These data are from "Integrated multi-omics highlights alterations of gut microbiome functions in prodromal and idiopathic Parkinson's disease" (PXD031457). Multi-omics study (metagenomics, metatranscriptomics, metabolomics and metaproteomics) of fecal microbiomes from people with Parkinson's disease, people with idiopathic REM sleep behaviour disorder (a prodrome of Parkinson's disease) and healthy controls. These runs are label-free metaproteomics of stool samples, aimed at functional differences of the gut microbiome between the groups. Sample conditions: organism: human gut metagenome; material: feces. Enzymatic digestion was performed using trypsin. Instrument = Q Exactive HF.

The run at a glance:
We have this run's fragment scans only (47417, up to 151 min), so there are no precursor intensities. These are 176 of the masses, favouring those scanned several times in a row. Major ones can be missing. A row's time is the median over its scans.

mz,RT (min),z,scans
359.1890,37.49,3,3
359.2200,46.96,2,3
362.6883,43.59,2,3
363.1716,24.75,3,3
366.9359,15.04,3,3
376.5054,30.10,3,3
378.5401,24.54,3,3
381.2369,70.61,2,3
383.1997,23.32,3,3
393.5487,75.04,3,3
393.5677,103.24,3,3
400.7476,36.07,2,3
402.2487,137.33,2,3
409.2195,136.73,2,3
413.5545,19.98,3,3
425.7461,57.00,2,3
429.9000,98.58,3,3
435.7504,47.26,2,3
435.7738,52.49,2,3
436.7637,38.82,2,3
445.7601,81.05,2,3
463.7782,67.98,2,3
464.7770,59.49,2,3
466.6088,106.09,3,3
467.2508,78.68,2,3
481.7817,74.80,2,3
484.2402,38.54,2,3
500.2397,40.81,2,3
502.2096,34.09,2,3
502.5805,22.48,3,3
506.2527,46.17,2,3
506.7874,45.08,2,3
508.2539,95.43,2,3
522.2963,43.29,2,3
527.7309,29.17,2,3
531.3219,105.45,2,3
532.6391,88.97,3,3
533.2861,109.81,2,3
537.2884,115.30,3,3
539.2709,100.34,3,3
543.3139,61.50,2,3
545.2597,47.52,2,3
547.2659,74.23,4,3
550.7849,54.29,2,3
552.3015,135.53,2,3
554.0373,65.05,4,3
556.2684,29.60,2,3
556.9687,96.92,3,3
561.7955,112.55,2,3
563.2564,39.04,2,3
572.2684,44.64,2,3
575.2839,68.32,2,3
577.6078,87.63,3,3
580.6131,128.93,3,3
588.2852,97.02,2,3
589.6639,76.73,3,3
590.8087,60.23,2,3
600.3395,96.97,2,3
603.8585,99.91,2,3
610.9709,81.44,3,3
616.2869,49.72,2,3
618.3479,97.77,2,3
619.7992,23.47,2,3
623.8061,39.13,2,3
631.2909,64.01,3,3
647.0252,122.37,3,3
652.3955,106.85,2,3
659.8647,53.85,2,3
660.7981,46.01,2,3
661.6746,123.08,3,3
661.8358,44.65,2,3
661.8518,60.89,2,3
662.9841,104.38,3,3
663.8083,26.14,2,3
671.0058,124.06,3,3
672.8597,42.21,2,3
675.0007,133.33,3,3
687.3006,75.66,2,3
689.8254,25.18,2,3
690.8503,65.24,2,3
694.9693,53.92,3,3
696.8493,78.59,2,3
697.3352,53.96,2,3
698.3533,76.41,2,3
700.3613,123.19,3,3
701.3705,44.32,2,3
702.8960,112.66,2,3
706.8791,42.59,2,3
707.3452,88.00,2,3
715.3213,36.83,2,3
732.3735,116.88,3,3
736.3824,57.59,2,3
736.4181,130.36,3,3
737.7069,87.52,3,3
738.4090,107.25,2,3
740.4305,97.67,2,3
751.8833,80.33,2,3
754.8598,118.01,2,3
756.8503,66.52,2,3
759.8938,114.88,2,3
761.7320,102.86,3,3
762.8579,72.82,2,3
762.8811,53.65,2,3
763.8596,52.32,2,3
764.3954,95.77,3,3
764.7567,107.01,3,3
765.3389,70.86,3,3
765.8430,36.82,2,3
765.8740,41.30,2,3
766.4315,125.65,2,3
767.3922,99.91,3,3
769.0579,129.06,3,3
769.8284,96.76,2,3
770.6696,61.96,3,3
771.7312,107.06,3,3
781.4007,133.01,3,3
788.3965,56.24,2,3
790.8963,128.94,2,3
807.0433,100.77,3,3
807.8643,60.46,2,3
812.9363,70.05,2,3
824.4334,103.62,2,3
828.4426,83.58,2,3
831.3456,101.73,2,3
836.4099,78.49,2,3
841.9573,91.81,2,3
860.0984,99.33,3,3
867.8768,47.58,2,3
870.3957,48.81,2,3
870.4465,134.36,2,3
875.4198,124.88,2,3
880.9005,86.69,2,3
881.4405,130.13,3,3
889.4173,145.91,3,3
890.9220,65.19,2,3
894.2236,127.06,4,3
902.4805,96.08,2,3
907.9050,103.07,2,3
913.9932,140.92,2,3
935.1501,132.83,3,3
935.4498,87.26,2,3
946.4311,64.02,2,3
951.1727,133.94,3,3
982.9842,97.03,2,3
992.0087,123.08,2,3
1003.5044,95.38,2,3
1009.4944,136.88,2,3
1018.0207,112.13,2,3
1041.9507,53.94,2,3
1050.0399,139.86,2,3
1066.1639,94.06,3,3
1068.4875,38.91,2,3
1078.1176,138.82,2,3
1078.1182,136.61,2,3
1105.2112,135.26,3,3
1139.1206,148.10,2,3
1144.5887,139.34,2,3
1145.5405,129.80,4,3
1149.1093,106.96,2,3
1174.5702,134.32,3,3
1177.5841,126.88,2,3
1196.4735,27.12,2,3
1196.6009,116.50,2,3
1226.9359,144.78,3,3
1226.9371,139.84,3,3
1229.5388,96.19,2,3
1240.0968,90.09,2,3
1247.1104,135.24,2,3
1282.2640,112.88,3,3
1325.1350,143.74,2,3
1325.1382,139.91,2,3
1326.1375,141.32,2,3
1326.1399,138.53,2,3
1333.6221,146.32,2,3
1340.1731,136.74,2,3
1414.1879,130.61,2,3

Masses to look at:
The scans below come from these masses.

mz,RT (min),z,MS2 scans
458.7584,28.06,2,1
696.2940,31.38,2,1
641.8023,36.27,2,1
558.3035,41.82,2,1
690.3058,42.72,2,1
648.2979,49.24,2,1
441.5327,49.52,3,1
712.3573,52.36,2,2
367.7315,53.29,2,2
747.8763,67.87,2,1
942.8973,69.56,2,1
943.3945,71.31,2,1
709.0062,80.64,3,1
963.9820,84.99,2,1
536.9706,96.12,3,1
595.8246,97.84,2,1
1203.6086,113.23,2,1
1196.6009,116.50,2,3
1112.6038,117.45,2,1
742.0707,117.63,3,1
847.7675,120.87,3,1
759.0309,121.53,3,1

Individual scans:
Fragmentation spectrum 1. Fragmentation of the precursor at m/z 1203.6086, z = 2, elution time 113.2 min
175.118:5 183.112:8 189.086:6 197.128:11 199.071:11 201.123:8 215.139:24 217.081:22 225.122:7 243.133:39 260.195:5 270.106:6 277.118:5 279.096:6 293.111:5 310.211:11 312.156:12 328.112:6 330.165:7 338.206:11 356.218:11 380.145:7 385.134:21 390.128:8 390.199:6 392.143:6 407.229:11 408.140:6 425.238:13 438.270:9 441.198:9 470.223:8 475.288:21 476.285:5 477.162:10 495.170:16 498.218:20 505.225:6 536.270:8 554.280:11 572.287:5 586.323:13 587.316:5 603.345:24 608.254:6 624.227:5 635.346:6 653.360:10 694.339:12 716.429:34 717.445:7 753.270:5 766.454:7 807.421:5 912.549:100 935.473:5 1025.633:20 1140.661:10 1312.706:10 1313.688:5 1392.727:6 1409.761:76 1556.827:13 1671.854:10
What each peak is: -
What it could be: unassigned

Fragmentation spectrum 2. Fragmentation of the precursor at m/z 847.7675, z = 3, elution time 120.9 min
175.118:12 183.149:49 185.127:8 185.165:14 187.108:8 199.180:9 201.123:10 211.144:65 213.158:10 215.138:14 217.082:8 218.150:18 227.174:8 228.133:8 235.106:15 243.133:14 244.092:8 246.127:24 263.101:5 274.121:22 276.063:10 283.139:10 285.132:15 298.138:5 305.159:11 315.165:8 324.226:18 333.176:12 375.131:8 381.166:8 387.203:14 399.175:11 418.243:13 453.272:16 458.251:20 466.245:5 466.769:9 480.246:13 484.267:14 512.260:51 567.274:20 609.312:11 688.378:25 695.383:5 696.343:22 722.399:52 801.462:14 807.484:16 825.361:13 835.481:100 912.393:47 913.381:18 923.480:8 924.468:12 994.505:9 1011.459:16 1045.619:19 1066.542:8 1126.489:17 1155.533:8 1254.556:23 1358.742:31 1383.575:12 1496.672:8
What each peak is: 218.150 -> y2 +AK | 333.176 -> y3 +D | 480.246 -> y4 +F | 567.274 -> y5 +S | 825.361 -> y7 +EE | 912.393 -> y8 +S | 1011.459 -> y9 +V | 1126.489 -> y10 +D | 1254.556 -> y12 +GA | 1383.575 -> y13 +E | 1496.672 -> y14 +I | 285.132 -> b2 +HF | 399.175 -> b3 +N | 512.260 -> b4 +L | 609.312 -> b5 +P | 305.159 -> b5 2+ | 722.399 -> b6 +I | 835.481 -> b7 +I | 418.243 -> b7 2+ | 466.769 -> b8 2+ +P | 1045.619 -> b9 +L | 923.480 -> b17 2+ | 201.123 -> y2-NH3 | 315.165 -> y3-H2O | 381.166 -> b3-H2O | 458.251 -> b8-NH3 2+ | 484.267 -> a4 | 807.484 -> a7 | 183.149 -> int. LP-CO | 187.108 -> int. VS | 199.180 -> int. II-CO | 211.144 -> int. LP | 215.138 -> int. IE-CO | 217.082 -> int. SE | 227.174 -> int. II | 228.133 -> int. NL | 235.106 -> int. SF | 243.133 -> int. IE | 244.092 -> int. GAD | 263.101 -> int. FD | 324.226 -> int. LPI | 453.272 -> int. PLIE
What it could be:
  HFNLPIIPLIEGADVSEESFDAK [secure, 99%]

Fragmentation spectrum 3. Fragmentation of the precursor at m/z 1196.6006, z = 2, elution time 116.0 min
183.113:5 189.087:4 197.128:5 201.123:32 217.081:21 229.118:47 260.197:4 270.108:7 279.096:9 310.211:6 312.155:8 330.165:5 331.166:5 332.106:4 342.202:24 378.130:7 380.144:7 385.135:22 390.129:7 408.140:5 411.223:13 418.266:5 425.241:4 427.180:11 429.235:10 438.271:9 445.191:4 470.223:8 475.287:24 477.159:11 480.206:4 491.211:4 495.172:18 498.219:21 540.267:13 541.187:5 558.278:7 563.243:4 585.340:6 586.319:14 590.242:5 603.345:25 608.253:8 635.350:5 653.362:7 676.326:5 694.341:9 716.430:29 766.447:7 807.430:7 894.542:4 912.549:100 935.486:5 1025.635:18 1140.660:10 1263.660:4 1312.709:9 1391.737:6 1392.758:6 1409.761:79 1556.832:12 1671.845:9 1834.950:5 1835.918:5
What each peak is: 260.197 -> y2 +LK | 418.266 -> y4 +SA | 475.287 -> y5 +G | 603.345 -> y6 +Q | 716.430 -> y7 +I | 912.549 -> y9 +PV | 1025.635 -> y10 +L | 1140.660 -> y11 +D | 1312.709 -> y13 +GD | 1409.761 -> y14 +P | 1556.832 -> y15 +F | 1671.845 -> y16 +D | 229.118 -> b2 +DL | 342.202 -> b3 +L | 429.235 -> b4 +S | 558.278 -> b5 +E | 585.340 -> y6-H2O | 586.319 -> y6-NH3 | 894.542 -> y9-H2O | 411.223 -> b4-H2O | 540.267 -> b5-H2O | 201.123 -> a2 | 189.087 -> int. SE-CO | 197.128 -> int. PV | 217.081 -> int. SE | 270.108 -> int. PGD | 279.096 -> int. YD | 310.211 -> int. LPV | 312.155 -> int. LSE-H2O | 330.165 -> int. LSE | 380.144 -> int. SEY | 385.135 -> int. PGDD | 390.129 -> int. EYD-H2O | 408.140 -> int. EYD | 425.241 -> int. DLPV | 438.271 -> int. PVIQ | 495.172 -> int. SEYD | 498.219 -> int. PGDDL
What it could be:
  DLLSEYDFPGDDLPVIQGSALK [secure, 99%]

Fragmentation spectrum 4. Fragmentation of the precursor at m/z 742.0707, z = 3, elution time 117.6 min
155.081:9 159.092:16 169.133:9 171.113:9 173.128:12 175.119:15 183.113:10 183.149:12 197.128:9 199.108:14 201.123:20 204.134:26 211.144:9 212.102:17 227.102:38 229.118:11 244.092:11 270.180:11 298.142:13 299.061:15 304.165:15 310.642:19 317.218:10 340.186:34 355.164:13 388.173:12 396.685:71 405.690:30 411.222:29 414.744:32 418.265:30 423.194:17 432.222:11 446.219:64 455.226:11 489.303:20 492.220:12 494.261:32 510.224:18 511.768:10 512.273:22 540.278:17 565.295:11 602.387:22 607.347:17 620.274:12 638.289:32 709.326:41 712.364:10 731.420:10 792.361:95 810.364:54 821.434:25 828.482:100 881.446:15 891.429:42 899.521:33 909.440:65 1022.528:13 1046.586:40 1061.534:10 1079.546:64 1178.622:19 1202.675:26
What each peak is: 204.134 -> y2 +GK | 317.218 -> y3 +I | 418.265 -> y4 +T | 489.303 -> y5 +A | 602.387 -> y6 +L | 828.482 -> y8 +PE | 414.744 -> y8 2+ | 899.521 -> y9 +A | 1046.586 -> y10 +F | 1202.675 -> y12 +GV | 423.194 -> b4 | 212.102 -> b4 2+ | 638.289 -> b6 +SQ | 709.326 -> b7 +A | 355.164 -> b7 2+ | 405.690 -> b8 2+ +T | 909.440 -> b9 +V | 455.226 -> b9 2+ | 1022.528 -> b10 +I | 511.768 -> b10 2+ | 1079.546 -> b11 +G | 540.278 -> b11 2+ | 1178.622 -> b12 +V | 201.123 -> y4-NH3 2+ | 492.220 -> b5-H2O | 620.274 -> b6-H2O | 310.642 -> b6-H2O 2+ | 792.361 -> b8-H2O | 396.685 -> b8-H2O 2+ | 891.429 -> b9-H2O | 446.219 -> b9-H2O 2+ | 1061.534 -> b11-H2O | 881.446 -> a9 | 171.113 -> int. IG | 199.108 -> int. PE-CO | 227.102 -> int. PE | 229.118 -> int. DL | 270.180 -> int. VIG | 304.165 -> int. GVF | 340.186 -> int. PEL | 411.222 -> int. APEL | 512.273 -> int. PELAT
What it could be:
  HGDLSQATVIGVFAPELATIGK [secure, 99%]

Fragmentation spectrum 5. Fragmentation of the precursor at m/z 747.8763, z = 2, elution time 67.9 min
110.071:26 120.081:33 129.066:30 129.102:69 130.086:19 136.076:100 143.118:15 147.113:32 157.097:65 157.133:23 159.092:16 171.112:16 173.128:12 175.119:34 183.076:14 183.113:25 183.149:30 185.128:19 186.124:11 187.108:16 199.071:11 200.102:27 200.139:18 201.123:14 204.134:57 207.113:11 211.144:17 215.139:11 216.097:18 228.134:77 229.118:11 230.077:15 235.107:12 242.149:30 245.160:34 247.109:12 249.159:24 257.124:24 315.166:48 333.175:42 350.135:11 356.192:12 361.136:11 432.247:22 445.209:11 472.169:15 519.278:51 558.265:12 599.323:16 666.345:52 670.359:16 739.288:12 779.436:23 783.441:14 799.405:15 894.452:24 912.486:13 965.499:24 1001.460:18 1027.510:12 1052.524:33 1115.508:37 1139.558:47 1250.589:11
What each peak is: 147.113 -> y1 +K | 204.134 -> y2 +G | 333.175 -> y3 +E | 432.247 -> y4 +V | 519.278 -> y5 +S | 666.345 -> y6 +F | 779.436 -> y7 +I | 894.452 -> y8 +D | 965.499 -> y9 +A | 1052.524 -> y10 +S | 1139.558 -> y11 +S | 157.097 -> b2 +VG | 228.134 -> b3 +A | 356.192 -> b4 +Q | 130.086 -> y1-NH3 | 186.124 -> y2-H2O | 187.108 -> y2-NH3 | 315.166 -> y3-H2O | 1250.589 -> y12-NH3 | 129.102 -> a2 | 200.139 -> a3 | 129.066 -> int. GA | 200.102 -> int. AQ | 201.123 -> int. DI-CO | 207.113 -> int. FS-CO | 216.097 -> int. QS | 229.118 -> int. DI | 235.107 -> int. FS | 257.124 -> int. GAQ | 361.136 -> int. SSAD | 120.081 -> imm(F)
What it could be:
  VGAQSSADIFSVEGK [secure, 99%]

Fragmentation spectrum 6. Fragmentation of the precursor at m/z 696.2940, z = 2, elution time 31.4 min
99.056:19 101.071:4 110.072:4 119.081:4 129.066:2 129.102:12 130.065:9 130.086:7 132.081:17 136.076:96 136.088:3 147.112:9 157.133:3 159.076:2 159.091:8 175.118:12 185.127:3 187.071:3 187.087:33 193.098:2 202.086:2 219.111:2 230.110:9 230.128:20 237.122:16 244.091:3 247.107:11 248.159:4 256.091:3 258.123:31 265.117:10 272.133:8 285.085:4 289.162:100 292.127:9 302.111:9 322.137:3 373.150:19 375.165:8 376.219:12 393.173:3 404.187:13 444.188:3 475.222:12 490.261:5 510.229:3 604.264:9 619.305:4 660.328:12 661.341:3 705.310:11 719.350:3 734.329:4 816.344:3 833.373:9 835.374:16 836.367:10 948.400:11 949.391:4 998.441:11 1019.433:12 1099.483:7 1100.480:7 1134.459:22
What each peak is: 175.118 -> y1 +R | 289.162 -> y2 +N | 404.187 -> y3 +N[Deamidated] | 475.222 -> y4 +A | 604.264 -> y5 +E | 705.310 -> y6 +T | 833.373 -> y7 +Q | 948.400 -> y8 +D | 1019.433 -> y9 +A | 510.229 -> y9 2+ | 1134.459 -> y10 +D | 258.123 -> b2 +AW | 373.150 -> b3 +D | 444.188 -> b4 +A | 272.133 -> y2-NH3 | 816.344 -> y7-NH3 | 230.128 -> a2 | 159.076 -> int. DA-CO | 187.071 -> int. DA | 244.091 -> int. DQ | 302.111 -> int. WD | 101.071 -> imm(Q) | 159.091 -> imm(W)
What it could be:
  AWDADQTEAN[Deamidated]NR [secure, 99%]

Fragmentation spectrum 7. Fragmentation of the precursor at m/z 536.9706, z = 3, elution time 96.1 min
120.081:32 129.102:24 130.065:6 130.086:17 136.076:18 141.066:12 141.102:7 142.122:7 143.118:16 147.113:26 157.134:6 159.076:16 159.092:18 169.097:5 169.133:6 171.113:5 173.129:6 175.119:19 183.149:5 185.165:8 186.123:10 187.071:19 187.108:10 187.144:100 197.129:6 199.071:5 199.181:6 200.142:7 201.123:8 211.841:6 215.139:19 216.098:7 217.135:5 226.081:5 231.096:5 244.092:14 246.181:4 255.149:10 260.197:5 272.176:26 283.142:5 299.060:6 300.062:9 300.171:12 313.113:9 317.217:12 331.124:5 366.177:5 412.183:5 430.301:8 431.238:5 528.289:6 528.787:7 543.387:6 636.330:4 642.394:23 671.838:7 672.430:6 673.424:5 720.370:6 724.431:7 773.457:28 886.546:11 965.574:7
What each peak is: 147.113 -> y1 +K | 246.181 -> y2 +V | 724.431 -> y6 | 965.574 -> y8 +LQ | 215.139 -> b2 +TI | 129.102 -> y1-H2O | 130.086 -> y1-NH3 | 197.129 -> b2-H2O | 187.144 -> a2 | 313.113 -> int. NES-H2O | 331.124 -> int. NES | 366.177 -> int. HLD
What it could be:
  TINESVLQHLDLVK [probable, 85%]
  other [outside chance, 15%]

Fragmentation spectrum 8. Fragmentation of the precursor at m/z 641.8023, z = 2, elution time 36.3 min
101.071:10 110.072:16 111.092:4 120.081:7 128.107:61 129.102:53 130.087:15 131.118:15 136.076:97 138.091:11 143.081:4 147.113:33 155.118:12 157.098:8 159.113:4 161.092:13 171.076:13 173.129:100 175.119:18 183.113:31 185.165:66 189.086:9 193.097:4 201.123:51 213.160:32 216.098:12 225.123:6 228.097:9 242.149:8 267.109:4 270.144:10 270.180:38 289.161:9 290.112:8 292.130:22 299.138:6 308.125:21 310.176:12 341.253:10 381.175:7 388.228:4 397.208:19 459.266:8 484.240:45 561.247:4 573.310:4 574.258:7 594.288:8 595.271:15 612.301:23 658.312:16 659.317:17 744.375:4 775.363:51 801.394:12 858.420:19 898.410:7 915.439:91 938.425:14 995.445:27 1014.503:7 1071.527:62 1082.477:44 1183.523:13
What each peak is: 147.113 -> y1 +K | 310.176 -> y2 +Y | 397.208 -> y3 +S | 484.240 -> y4 +S | 612.301 -> y5 +Q | 775.363 -> y6 +Y | 938.425 -> y7 +Y | 995.445 -> y8 +G | 1082.477 -> y9 +S | 1183.523 -> y10 +T | 201.123 -> b2 +VT | 129.102 -> y1-H2O | 130.087 -> y1-NH3 | 594.288 -> y5-H2O | 595.271 -> y5-NH3 | 183.113 -> b2-H2O | 270.144 -> b3-H2O | 173.129 -> a2 | 161.092 -> int. TS-CO | 171.076 -> int. TS-H2O | 189.086 -> int. TS | 216.098 -> int. QS | 290.112 -> int. SGY-H2O | 292.130 -> int. YQ | 308.125 -> int. SGY | 101.071 -> imm(Q) | 136.076 -> imm(Y)
What it could be:
  VTSGYYQSSYK [secure, 99%]

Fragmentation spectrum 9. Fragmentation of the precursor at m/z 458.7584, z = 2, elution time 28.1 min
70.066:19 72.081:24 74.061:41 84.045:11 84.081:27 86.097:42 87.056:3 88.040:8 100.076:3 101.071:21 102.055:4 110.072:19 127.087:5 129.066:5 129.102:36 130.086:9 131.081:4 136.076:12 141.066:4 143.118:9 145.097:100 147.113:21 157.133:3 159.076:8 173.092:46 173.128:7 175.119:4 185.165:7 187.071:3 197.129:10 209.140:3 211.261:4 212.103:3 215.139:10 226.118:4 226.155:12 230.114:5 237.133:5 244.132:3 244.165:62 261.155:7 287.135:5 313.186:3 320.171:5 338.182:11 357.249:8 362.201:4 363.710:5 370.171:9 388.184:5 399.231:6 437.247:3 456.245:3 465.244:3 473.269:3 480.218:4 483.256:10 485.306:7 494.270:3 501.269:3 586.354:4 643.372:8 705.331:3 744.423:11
What each peak is: 147.113 -> y1 +K | 244.165 -> y2 +P | 357.249 -> y3 +L | 485.306 -> y5 +GA | 586.354 -> y6 +T | 643.372 -> y7 +G | 744.423 -> y8 +T | 173.092 -> b2 +TA | 129.102 -> y1-H2O | 130.086 -> y1-NH3 | 226.155 -> y2-H2O | 313.186 -> y7-H2O 2+ | 363.710 -> y8-H2O 2+ | 399.231 -> y9-H2O 2+ | 74.061 -> a1 | 145.097 -> a2 | 101.071 -> int. GA-CO | 129.066 -> int. GA | 131.081 -> int. TG-CO | 141.066 -> int. TG-H2O | 159.076 -> int. TG | 212.103 -> int. ATG-H2O | 230.114 -> int. ATG | 287.135 -> int. GTGA | 70.066 -> imm(P) | 84.081 -> imm(K-NH3) | 86.097 -> imm(L/I)
What it could be:
  TATGTGALPK [secure, 99%]

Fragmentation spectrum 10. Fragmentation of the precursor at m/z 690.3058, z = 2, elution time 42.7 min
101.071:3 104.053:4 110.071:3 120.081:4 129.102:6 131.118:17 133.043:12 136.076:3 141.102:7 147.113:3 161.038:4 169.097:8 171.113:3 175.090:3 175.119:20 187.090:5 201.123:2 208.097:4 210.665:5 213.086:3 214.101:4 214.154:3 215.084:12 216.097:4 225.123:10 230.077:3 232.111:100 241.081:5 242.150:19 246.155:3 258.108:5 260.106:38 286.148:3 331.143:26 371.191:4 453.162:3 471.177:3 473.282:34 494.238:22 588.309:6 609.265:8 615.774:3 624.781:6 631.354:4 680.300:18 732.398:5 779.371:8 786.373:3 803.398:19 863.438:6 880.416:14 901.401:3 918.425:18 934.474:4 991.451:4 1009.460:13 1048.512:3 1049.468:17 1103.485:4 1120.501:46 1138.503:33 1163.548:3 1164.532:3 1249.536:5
What each peak is: 175.119 -> y1 +R | 473.282 -> y4 +GLQ | 588.309 -> y5 +D | 803.398 -> y7 +NT | 918.425 -> y8 +D | 1049.468 -> y9 +M | 1120.501 -> y10 +A | 260.106 -> b2 +C[Carbamidomethyl]V | 331.143 -> b3 +A | 286.148 -> y2-NH3 | 786.373 -> y7-NH3 | 901.401 -> y8-NH3 | 1103.485 -> y10-NH3 | 133.043 -> a1 | 232.111 -> a2 | 171.113 -> int. VA | 214.154 -> int. LQ-CO | 216.097 -> int. NT | 230.077 -> int. DN | 242.150 -> int. LQ | 101.071 -> imm(Q) | 104.053 -> imm(M)
What it could be:
  C[Carbamidomethyl]VAMDNTDGLQR [secure, 99%]

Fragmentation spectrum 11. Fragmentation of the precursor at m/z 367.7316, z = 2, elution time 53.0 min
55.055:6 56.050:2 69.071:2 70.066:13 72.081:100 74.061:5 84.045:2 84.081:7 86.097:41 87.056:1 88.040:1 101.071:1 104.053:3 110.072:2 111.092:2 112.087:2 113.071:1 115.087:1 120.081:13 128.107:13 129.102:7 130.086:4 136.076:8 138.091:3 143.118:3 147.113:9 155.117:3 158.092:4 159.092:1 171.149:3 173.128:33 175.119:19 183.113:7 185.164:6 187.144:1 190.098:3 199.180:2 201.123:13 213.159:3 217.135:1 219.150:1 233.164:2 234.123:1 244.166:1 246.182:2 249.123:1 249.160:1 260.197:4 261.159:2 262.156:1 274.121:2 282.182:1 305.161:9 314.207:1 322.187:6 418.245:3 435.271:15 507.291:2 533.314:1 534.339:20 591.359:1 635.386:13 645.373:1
What each peak is: -
What it could be: no reliable match

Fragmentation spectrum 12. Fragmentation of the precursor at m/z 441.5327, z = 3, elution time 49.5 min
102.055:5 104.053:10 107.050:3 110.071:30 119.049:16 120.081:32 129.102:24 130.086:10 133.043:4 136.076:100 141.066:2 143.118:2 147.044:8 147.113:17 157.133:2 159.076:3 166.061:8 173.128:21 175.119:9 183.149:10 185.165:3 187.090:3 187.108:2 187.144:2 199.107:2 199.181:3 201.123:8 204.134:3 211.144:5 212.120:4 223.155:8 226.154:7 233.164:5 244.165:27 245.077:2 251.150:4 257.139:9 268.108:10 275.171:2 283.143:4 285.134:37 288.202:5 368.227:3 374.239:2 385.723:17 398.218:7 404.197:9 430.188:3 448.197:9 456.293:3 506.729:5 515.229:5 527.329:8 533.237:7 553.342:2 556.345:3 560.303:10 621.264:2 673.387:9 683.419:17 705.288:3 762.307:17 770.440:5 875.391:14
What each peak is: 147.113 -> y1 +K | 244.165 -> y2 +P | 404.197 -> y3 +C[Carbamidomethyl] | 533.237 -> y4 +E | 705.288 -> y6 +GD | 762.307 -> y7 +G | 875.391 -> y8 +I | 506.729 -> y9 2+ +H | 448.197 -> b3 +YFH | 129.102 -> y1-H2O | 130.086 -> y1-NH3 | 226.154 -> y2-H2O | 515.229 -> y4-H2O | 430.188 -> b3-H2O | 283.143 -> a2 | 223.155 -> int. HI-CO | 245.077 -> int. DE | 251.150 -> int. HI | 257.139 -> int. FH-CO | 285.134 -> int. FH | 398.218 -> int. FHI | 102.055 -> imm(E) | 110.071 -> imm(H) | 120.081 -> imm(F) | 133.043 -> imm(C(cam)) | 136.076 -> imm(Y)
What it could be:
  YFHIGGDEC[Carbamidomethyl]PK [secure, 99%]

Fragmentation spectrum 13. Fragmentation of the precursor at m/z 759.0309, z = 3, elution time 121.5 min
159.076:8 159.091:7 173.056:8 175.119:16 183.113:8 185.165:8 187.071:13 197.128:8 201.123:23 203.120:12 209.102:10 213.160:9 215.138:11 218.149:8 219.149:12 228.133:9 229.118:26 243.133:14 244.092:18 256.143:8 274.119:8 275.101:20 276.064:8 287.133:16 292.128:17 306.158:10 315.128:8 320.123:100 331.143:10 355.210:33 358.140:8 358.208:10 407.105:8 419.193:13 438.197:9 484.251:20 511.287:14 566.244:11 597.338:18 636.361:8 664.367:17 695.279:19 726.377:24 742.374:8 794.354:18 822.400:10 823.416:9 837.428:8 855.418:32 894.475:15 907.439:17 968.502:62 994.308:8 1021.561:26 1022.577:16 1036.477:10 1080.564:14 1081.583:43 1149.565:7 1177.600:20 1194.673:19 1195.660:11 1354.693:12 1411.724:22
What each peak is: 218.149 -> y2 +AK | 355.210 -> y3 +H | 484.251 -> y4 +E | 597.338 -> y5 +L | 726.377 -> y6 +E | 855.418 -> y7 +E | 968.502 -> y8 +L | 1081.583 -> y9 +I | 1194.673 -> y10 +L | 1354.693 -> y11 +C[Carbamidomethyl] | 1411.724 -> y12 +G | 173.056 -> b2 +DG | 320.123 -> b3 +F | 419.193 -> b4 +V | 201.123 -> y2-NH3 | 292.128 -> a3 | 159.076 -> int. GE-CO | 187.071 -> int. GE | 209.102 -> int. HA | 215.138 -> int. LE-CO | 243.133 -> int. LE | 244.092 -> int. GEG | 315.128 -> int. GEGA | 331.143 -> int. GC[Carbamidomethyl]L
What it could be:
  DGFVMGEGAGC[Carbamidomethyl]LILEELEHAK [secure, 99%]
Looks chimeric with: C[Carbamidomethyl]DMVDDEEMLELVEMEMR, charge 3, m/z 758.64; its peaks: 175.119 -> y1 | 276.064 -> b2 | 306.158 -> y2 | 407.105 -> b3 | 566.244 -> y4 | 695.279 -> y5 | 794.354 -> y6 | 907.439 -> y7 | 994.308 -> b8 | 1036.477 -> y8 | 1149.565 -> y9

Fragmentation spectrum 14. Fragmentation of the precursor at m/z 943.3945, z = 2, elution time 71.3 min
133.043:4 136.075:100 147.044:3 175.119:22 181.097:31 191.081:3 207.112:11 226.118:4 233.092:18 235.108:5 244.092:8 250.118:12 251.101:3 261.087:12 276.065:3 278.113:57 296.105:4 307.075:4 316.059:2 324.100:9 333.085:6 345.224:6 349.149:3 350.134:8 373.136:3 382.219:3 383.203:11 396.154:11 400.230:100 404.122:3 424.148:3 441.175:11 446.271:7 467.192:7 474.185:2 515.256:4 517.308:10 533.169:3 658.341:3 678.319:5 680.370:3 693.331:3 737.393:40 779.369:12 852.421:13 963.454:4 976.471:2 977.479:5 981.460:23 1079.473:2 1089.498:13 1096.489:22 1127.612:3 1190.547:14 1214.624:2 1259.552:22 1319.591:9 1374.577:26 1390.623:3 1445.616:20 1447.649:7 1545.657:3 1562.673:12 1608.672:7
What each peak is: 175.119 -> y1 +R | 400.230 -> y3 +PQ | 515.256 -> y4 +D | 678.319 -> y5 +Y | 779.369 -> y6 +T | 1089.498 -> y8 +FY | 1190.547 -> y9 +T | 1319.591 -> y10 +E | 1390.623 -> y11 +A | 1447.649 -> y12 +G | 1562.673 -> y13 +N[Deamidated] | 324.100 -> b2 +YC[Carbamidomethyl] | 382.219 -> y3-H2O | 383.203 -> y3-NH3 | 1545.657 -> y13-NH3 | 296.105 -> a2 | 226.118 -> int. PQ | 244.092 -> int. N[Deamidated]GA | 276.065 -> int. C[Carbamidomethyl]N[Deamidated] | 333.085 -> int. C[Carbamidomethyl]N[Deamidated]G | 373.136 -> int. N[Deamidated]GAE | 404.122 -> int. C[Carbamidomethyl]N[Deamidated]GA | 133.043 -> imm(C(cam)) | 136.075 -> imm(Y)
What it could be:
  YC[Carbamidomethyl]N[Deamidated]GAETFYTYDPQR [probable, 90%]

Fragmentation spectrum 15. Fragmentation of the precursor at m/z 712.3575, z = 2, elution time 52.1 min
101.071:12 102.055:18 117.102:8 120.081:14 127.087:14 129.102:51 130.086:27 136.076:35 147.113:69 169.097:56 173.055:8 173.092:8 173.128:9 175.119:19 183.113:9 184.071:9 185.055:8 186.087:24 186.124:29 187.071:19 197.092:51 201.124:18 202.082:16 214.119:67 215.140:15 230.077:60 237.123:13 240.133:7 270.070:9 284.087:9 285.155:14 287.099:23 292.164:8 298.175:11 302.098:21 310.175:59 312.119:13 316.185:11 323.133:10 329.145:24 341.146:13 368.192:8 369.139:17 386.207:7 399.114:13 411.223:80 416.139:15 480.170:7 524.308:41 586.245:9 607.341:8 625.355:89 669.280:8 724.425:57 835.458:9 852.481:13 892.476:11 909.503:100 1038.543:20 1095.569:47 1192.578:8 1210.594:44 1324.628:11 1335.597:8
What each peak is: 147.113 -> y1 +K | 310.175 -> y2 +Y | 411.223 -> y3 +T | 524.308 -> y4 +L | 625.355 -> y5 +T | 724.425 -> y6 +V | 852.481 -> y7 +Q | 909.503 -> y8 +G | 1038.543 -> y9 +E | 1095.569 -> y10 +G | 1210.594 -> y11 +D | 1324.628 -> y12 +N | 214.119 -> b2 +VN | 329.145 -> b3 +D | 129.102 -> y1-H2O | 130.086 -> y1-NH3 | 292.164 -> y2-H2O | 607.341 -> y5-H2O | 835.458 -> y7-NH3 | 892.476 -> y8-NH3 | 1192.578 -> y11-H2O | 197.092 -> b2-NH3 | 312.119 -> b3-NH3 | 369.139 -> b4-NH3 | 186.124 -> a2 | 173.055 -> int. DG | 173.128 -> int. VT-CO | 183.113 -> int. VT-H2O | 186.087 -> int. GQ | 187.071 -> int. GE | 201.124 -> int. VT | 202.082 -> int. ND-CO | 215.140 -> int. TL | 230.077 -> int. ND | 284.087 -> int. DGE-H2O | 285.155 -> int. GQV | 287.099 -> int. NDG | 298.175 -> int. TLT-H2O | 302.098 -> int. DGE | 316.185 -> int. TLT | 416.139 -> int. NDGE | 101.071 -> imm(Q) | 102.055 -> imm(E) | 136.076 -> imm(Y)
What it could be:
  VNDGEGQVTLTYK [secure, 99%]

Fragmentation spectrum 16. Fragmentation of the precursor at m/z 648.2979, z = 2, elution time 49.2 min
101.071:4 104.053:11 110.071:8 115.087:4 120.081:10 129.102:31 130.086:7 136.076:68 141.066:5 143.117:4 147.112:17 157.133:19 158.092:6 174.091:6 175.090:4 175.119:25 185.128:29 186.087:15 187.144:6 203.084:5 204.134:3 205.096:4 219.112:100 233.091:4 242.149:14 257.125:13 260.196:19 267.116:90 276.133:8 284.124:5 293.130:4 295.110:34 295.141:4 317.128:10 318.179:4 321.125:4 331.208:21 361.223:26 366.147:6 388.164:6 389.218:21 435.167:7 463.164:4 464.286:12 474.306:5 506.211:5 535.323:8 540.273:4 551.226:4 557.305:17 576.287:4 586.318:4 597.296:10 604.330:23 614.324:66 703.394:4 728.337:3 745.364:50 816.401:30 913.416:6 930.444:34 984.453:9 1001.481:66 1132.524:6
What each peak is: 175.119 -> y1 +R | 331.208 -> y3 +GV | 557.305 -> y5 +PE | 614.324 -> y6 +G | 745.364 -> y7 +M | 816.401 -> y8 +A | 930.444 -> y9 +N | 1001.481 -> y10 +A | 1132.524 -> y11 +M | 295.110 -> b2 +YM | 366.147 -> b3 +A | 551.226 -> b5 +NA | 158.092 -> y1-NH3 | 540.273 -> y5-NH3 | 597.296 -> y6-NH3 | 728.337 -> y7-NH3 | 913.416 -> y9-NH3 | 984.453 -> y10-NH3 | 463.164 -> b4-NH3 | 267.116 -> a2 | 175.090 -> int. MA-CO | 186.087 -> int. AN | 203.084 -> int. MA | 257.125 -> int. ANA | 284.124 -> int. GPE | 317.128 -> int. MAN | 388.164 -> int. MANA | 104.053 -> imm(M) | 136.076 -> imm(Y)
What it could be:
  YMANAMGPEGVR [secure, 99%]

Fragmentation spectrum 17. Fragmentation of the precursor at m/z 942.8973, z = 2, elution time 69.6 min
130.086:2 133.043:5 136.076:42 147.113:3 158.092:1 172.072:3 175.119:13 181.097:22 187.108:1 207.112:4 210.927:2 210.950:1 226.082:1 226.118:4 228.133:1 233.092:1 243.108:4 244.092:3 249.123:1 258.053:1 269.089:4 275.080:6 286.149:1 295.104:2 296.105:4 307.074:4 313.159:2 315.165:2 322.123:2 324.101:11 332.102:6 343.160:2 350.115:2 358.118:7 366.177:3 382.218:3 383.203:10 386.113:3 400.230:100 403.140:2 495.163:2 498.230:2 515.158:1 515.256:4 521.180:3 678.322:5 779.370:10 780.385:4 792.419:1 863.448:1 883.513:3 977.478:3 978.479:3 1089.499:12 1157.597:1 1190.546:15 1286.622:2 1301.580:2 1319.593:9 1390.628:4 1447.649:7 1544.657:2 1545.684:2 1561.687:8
Relative to scan 14, the neutral mass is about 0.99 Da lighter. The peaks in common include that scan's y4, y5, y6, y8, y9, y10, y11 and y12. Shifted by that mass: that scan's y13 to 1561.687.
What each peak is: 175.119 -> y1 +R | 400.230 -> y3 +PQ | 515.256 -> y4 +D | 678.322 -> y5 +Y | 779.370 -> y6 +T | 1089.499 -> y8 +FY | 1190.546 -> y9 +T | 1319.593 -> y10 +E | 1390.628 -> y11 +A | 1447.649 -> y12 +G | 1561.687 -> y13 +N | 324.101 -> b2 +YC[Carbamidomethyl] | 495.163 -> b4 +NG | 158.092 -> y1-NH3 | 286.149 -> y2-NH3 | 382.218 -> y3-H2O | 383.203 -> y3-NH3 | 498.230 -> y4-NH3 | 1301.580 -> y10-H2O | 1544.657 -> y13-NH3 | 296.105 -> a2 | 172.072 -> int. NG | 226.118 -> int. PQ | 243.108 -> int. NGA | 249.123 -> int. TF | 275.080 -> int. C[Carbamidomethyl]N | 332.102 -> int. C[Carbamidomethyl]NG | 403.140 -> int. C[Carbamidomethyl]NGA | 133.043 -> imm(C(cam)) | 136.076 -> imm(Y)
What it could be:
  YC[Carbamidomethyl]NGAETFYTYDPQR [secure, 99%]

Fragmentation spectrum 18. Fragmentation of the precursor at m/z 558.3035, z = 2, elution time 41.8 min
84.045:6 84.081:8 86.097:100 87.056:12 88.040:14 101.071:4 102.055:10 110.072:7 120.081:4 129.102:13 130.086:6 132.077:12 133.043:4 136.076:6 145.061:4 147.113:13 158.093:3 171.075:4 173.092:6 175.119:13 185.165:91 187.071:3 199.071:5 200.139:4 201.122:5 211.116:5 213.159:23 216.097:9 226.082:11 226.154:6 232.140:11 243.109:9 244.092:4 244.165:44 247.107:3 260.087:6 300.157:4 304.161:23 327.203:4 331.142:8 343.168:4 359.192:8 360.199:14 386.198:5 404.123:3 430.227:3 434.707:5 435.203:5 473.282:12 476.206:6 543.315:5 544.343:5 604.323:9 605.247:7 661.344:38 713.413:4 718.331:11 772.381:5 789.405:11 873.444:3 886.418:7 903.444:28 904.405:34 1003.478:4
What each peak is: 175.119 -> y1 +R | 232.140 -> y2 +G | 360.199 -> y3 +Q | 473.282 -> y4 +I | 604.323 -> y5 +M | 661.344 -> y6 +G | 789.405 -> y7 +Q | 903.444 -> y8 +N | 213.159 -> b2 +LV | 327.203 -> b3 +N | 158.093 -> y1-NH3 | 343.168 -> y3-NH3 | 772.381 -> y7-NH3 | 886.418 -> y8-NH3 | 185.165 -> a2 | 243.109 -> int. NQ | 84.045 -> imm(Q-NH3) | 86.097 -> imm(L/I) | 87.056 -> imm(N) | 101.071 -> imm(Q)
What it could be:
  LVNQGMIQGR [secure, 99%]

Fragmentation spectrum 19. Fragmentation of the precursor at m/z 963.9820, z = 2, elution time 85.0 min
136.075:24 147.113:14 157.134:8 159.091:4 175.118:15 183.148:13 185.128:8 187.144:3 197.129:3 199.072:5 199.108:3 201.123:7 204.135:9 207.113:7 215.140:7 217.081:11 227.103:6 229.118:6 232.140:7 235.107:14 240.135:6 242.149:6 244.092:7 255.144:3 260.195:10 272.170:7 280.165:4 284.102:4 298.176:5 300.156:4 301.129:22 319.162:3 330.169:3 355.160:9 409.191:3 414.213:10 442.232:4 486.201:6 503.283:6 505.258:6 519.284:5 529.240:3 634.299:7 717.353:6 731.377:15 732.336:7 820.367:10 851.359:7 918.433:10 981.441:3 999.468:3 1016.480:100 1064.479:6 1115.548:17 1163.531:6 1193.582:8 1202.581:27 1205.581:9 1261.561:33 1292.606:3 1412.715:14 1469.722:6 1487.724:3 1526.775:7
What each peak is: 175.118 -> y1 +R | 232.140 -> y2 +G | 505.258 -> y4 +C[Carbamidomethyl]L | 634.299 -> y5 +E | 820.367 -> y7 +GE | 1016.480 -> y9 +PV | 1115.548 -> y10 +V | 1202.581 -> y11 +S | 1412.715 -> y13 +PI | 1469.722 -> y14 +G | 1526.775 -> y15 +G | 185.128 -> b2 +AL | 300.156 -> b3 +D | 999.468 -> y9-NH3 | 157.134 -> a2 | 280.165 -> int. PIS-H2O | 298.176 -> int. PIS
What it could be:
  ALDTGGPISVPVGEEC[Carbamidomethyl]LGR [secure, 99%]

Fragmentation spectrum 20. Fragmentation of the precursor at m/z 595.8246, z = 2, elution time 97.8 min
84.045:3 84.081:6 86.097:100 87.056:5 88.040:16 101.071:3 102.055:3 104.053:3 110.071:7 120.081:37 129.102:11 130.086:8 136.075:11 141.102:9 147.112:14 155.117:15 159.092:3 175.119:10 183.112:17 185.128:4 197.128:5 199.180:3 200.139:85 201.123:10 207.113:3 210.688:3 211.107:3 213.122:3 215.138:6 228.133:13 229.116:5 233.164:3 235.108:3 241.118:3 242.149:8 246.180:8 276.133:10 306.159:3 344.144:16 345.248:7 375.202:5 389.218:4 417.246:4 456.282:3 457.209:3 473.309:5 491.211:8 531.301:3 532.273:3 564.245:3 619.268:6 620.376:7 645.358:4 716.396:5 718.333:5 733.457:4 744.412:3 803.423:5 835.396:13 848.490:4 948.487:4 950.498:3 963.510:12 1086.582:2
What each peak is: 147.112 -> y1 +K | 246.180 -> y2 +V | 345.248 -> y3 +V | 473.309 -> y4 +Q | 620.376 -> y5 +F | 733.457 -> y6 +L | 848.490 -> y7 +D | 963.510 -> y8 +D | 228.133 -> b2 +NI | 718.333 -> b6 | 129.102 -> y1-H2O | 130.086 -> y1-NH3 | 456.282 -> y4-NH3 | 211.107 -> b2-NH3 | 87.056 -> a1 | 200.139 -> a2 | 201.123 -> int. ID-CO | 229.116 -> int. ID | 276.133 -> int. FQ | 344.144 -> int. IDD | 375.202 -> int. FQV | 389.218 -> int. LFQ | 491.211 -> int. DDLF | 84.045 -> imm(Q-NH3) | 84.081 -> imm(K-NH3) | 86.097 -> imm(L/I) | 88.040 -> imm(D) | 101.071 -> imm(Q) | 120.081 -> imm(F)
What it could be:
  NIDDLFQVVK [secure, 99%]

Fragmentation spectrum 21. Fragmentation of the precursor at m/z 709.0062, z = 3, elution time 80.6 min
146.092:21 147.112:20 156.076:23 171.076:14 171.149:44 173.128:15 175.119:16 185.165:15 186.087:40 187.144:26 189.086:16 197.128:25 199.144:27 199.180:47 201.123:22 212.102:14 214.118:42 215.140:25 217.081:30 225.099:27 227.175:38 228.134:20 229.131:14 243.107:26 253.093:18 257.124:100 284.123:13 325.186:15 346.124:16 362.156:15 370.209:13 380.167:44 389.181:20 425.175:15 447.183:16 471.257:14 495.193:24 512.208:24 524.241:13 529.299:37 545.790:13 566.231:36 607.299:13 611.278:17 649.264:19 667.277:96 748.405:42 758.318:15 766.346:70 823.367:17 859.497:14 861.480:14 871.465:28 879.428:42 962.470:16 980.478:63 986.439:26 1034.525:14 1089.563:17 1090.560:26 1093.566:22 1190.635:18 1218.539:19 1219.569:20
What each peak is: 156.076 -> y1 +H | 243.107 -> y2 +S | 380.167 -> y3 +H | 495.193 -> y4 +D | 566.231 -> y5 +A | 667.277 -> y6 +T | 766.346 -> y7 +V | 879.428 -> y8 +L | 980.478 -> y9 +T | 1093.566 -> y10 +L | 257.124 -> b3 +AGQ | 370.209 -> b4 +L | 471.257 -> b5 +T | 225.099 -> y2-H2O | 362.156 -> y3-H2O | 649.264 -> y6-H2O | 962.470 -> y9-H2O | 229.131 -> a3 | 346.124 -> int. SEE | 425.175 -> int. TADH
What it could be:
  AGQLTSEEDTLTLVTADHSH [secure, 99%]

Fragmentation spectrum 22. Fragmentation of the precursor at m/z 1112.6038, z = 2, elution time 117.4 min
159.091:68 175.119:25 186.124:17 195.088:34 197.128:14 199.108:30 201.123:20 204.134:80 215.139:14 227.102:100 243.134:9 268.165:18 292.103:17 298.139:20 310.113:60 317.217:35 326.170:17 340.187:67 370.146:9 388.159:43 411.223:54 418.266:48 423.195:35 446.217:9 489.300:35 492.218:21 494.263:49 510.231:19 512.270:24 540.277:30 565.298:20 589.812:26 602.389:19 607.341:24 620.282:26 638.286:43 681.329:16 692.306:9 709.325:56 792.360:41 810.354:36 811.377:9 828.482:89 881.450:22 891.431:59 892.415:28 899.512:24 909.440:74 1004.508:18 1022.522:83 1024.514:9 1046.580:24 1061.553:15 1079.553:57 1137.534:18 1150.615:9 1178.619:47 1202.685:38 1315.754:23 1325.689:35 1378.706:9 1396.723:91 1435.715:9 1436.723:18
The same neutral mass as scan 4, at another charge and at about the same time. Shared peaks include scan 4's y3, y4, y5, y6, y8, y9, y10 and y12.
What each peak is: 204.134 -> y2 +GK | 317.217 -> y3 +I | 418.266 -> y4 +T | 489.300 -> y5 +A | 602.389 -> y6 +L | 828.482 -> y8 +PE | 899.512 -> y9 +A | 1046.580 -> y10 +F | 1202.685 -> y12 +GV | 1315.754 -> y13 +I | 195.088 -> b2 +HG | 310.113 -> b3 +D | 423.195 -> b4 +L | 510.231 -> b5 +S | 638.286 -> b6 +Q | 709.325 -> b7 +A | 909.440 -> b9 +TV | 1022.522 -> b10 +I | 1079.553 -> b11 +G | 540.277 -> b11 2+ | 1178.619 -> b12 +V | 589.812 -> b12 2+ | 1325.689 -> b13 +F | 1396.723 -> b14 +A | 186.124 -> y2-H2O | 292.103 -> b3-H2O | 492.218 -> b5-H2O | 620.282 -> b6-H2O | 692.306 -> b7-NH3 | 792.360 -> b8-H2O | 891.431 -> b9-H2O | 892.415 -> b9-NH3 | 1004.508 -> b10-H2O | 1061.553 -> b11-H2O | 1378.706 -> b14-H2O | 681.329 -> a7 | 881.450 -> a9 | 1150.615 -> a12 | 197.128 -> int. TI-H2O | 199.108 -> int. PE-CO | 201.123 -> int. LS | 215.139 -> int. TI | 227.102 -> int. PE | 243.134 -> int. EL | 298.139 -> int. APE | 340.187 -> int. PEL | 411.223 -> int. APEL | 512.270 -> int. PELAT
What it could be:
  HGDLSQATVIGVFAPELATIGK [secure, 99%]

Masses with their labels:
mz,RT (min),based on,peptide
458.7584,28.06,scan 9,TATGTGALPK
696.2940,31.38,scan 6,AWDADQTEAN[Deamidated]NR
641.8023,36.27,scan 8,VTSGYYQSSYK
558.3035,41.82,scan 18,LVNQGMIQGR
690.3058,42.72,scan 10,C[Carbamidomethyl]VAMDNTDGLQR
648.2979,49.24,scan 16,YMANAMGPEGVR
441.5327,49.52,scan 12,YFHIGGDEC[Carbamidomethyl]PK
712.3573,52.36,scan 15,VNDGEGQVTLTYK
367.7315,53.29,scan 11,not assigned
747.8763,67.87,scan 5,VGAQSSADIFSVEGK
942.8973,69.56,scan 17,YC[Carbamidomethyl]NGAETFYTYDPQR
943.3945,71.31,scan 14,YC[Carbamidomethyl]N[Deamidated]GAETFYTYDPQR
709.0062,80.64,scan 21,AGQLTSEEDTLTLVTADHSH
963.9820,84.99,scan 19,ALDTGGPISVPVGEEC[Carbamidomethyl]LGR
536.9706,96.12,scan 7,TINESVLQHLDLVK
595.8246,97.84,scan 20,NIDDLFQVVK
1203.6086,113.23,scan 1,not assigned
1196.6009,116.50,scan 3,DLLSEYDFPGDDLPVIQGSALK
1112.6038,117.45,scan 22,HGDLSQATVIGVFAPELATIGK
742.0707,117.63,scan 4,HGDLSQATVIGVFAPELATIGK
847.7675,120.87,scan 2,HFNLPIIPLIEGADVSEESFDAK
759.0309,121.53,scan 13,DGFVMGEGAGC[Carbamidomethyl]LILEELEHAK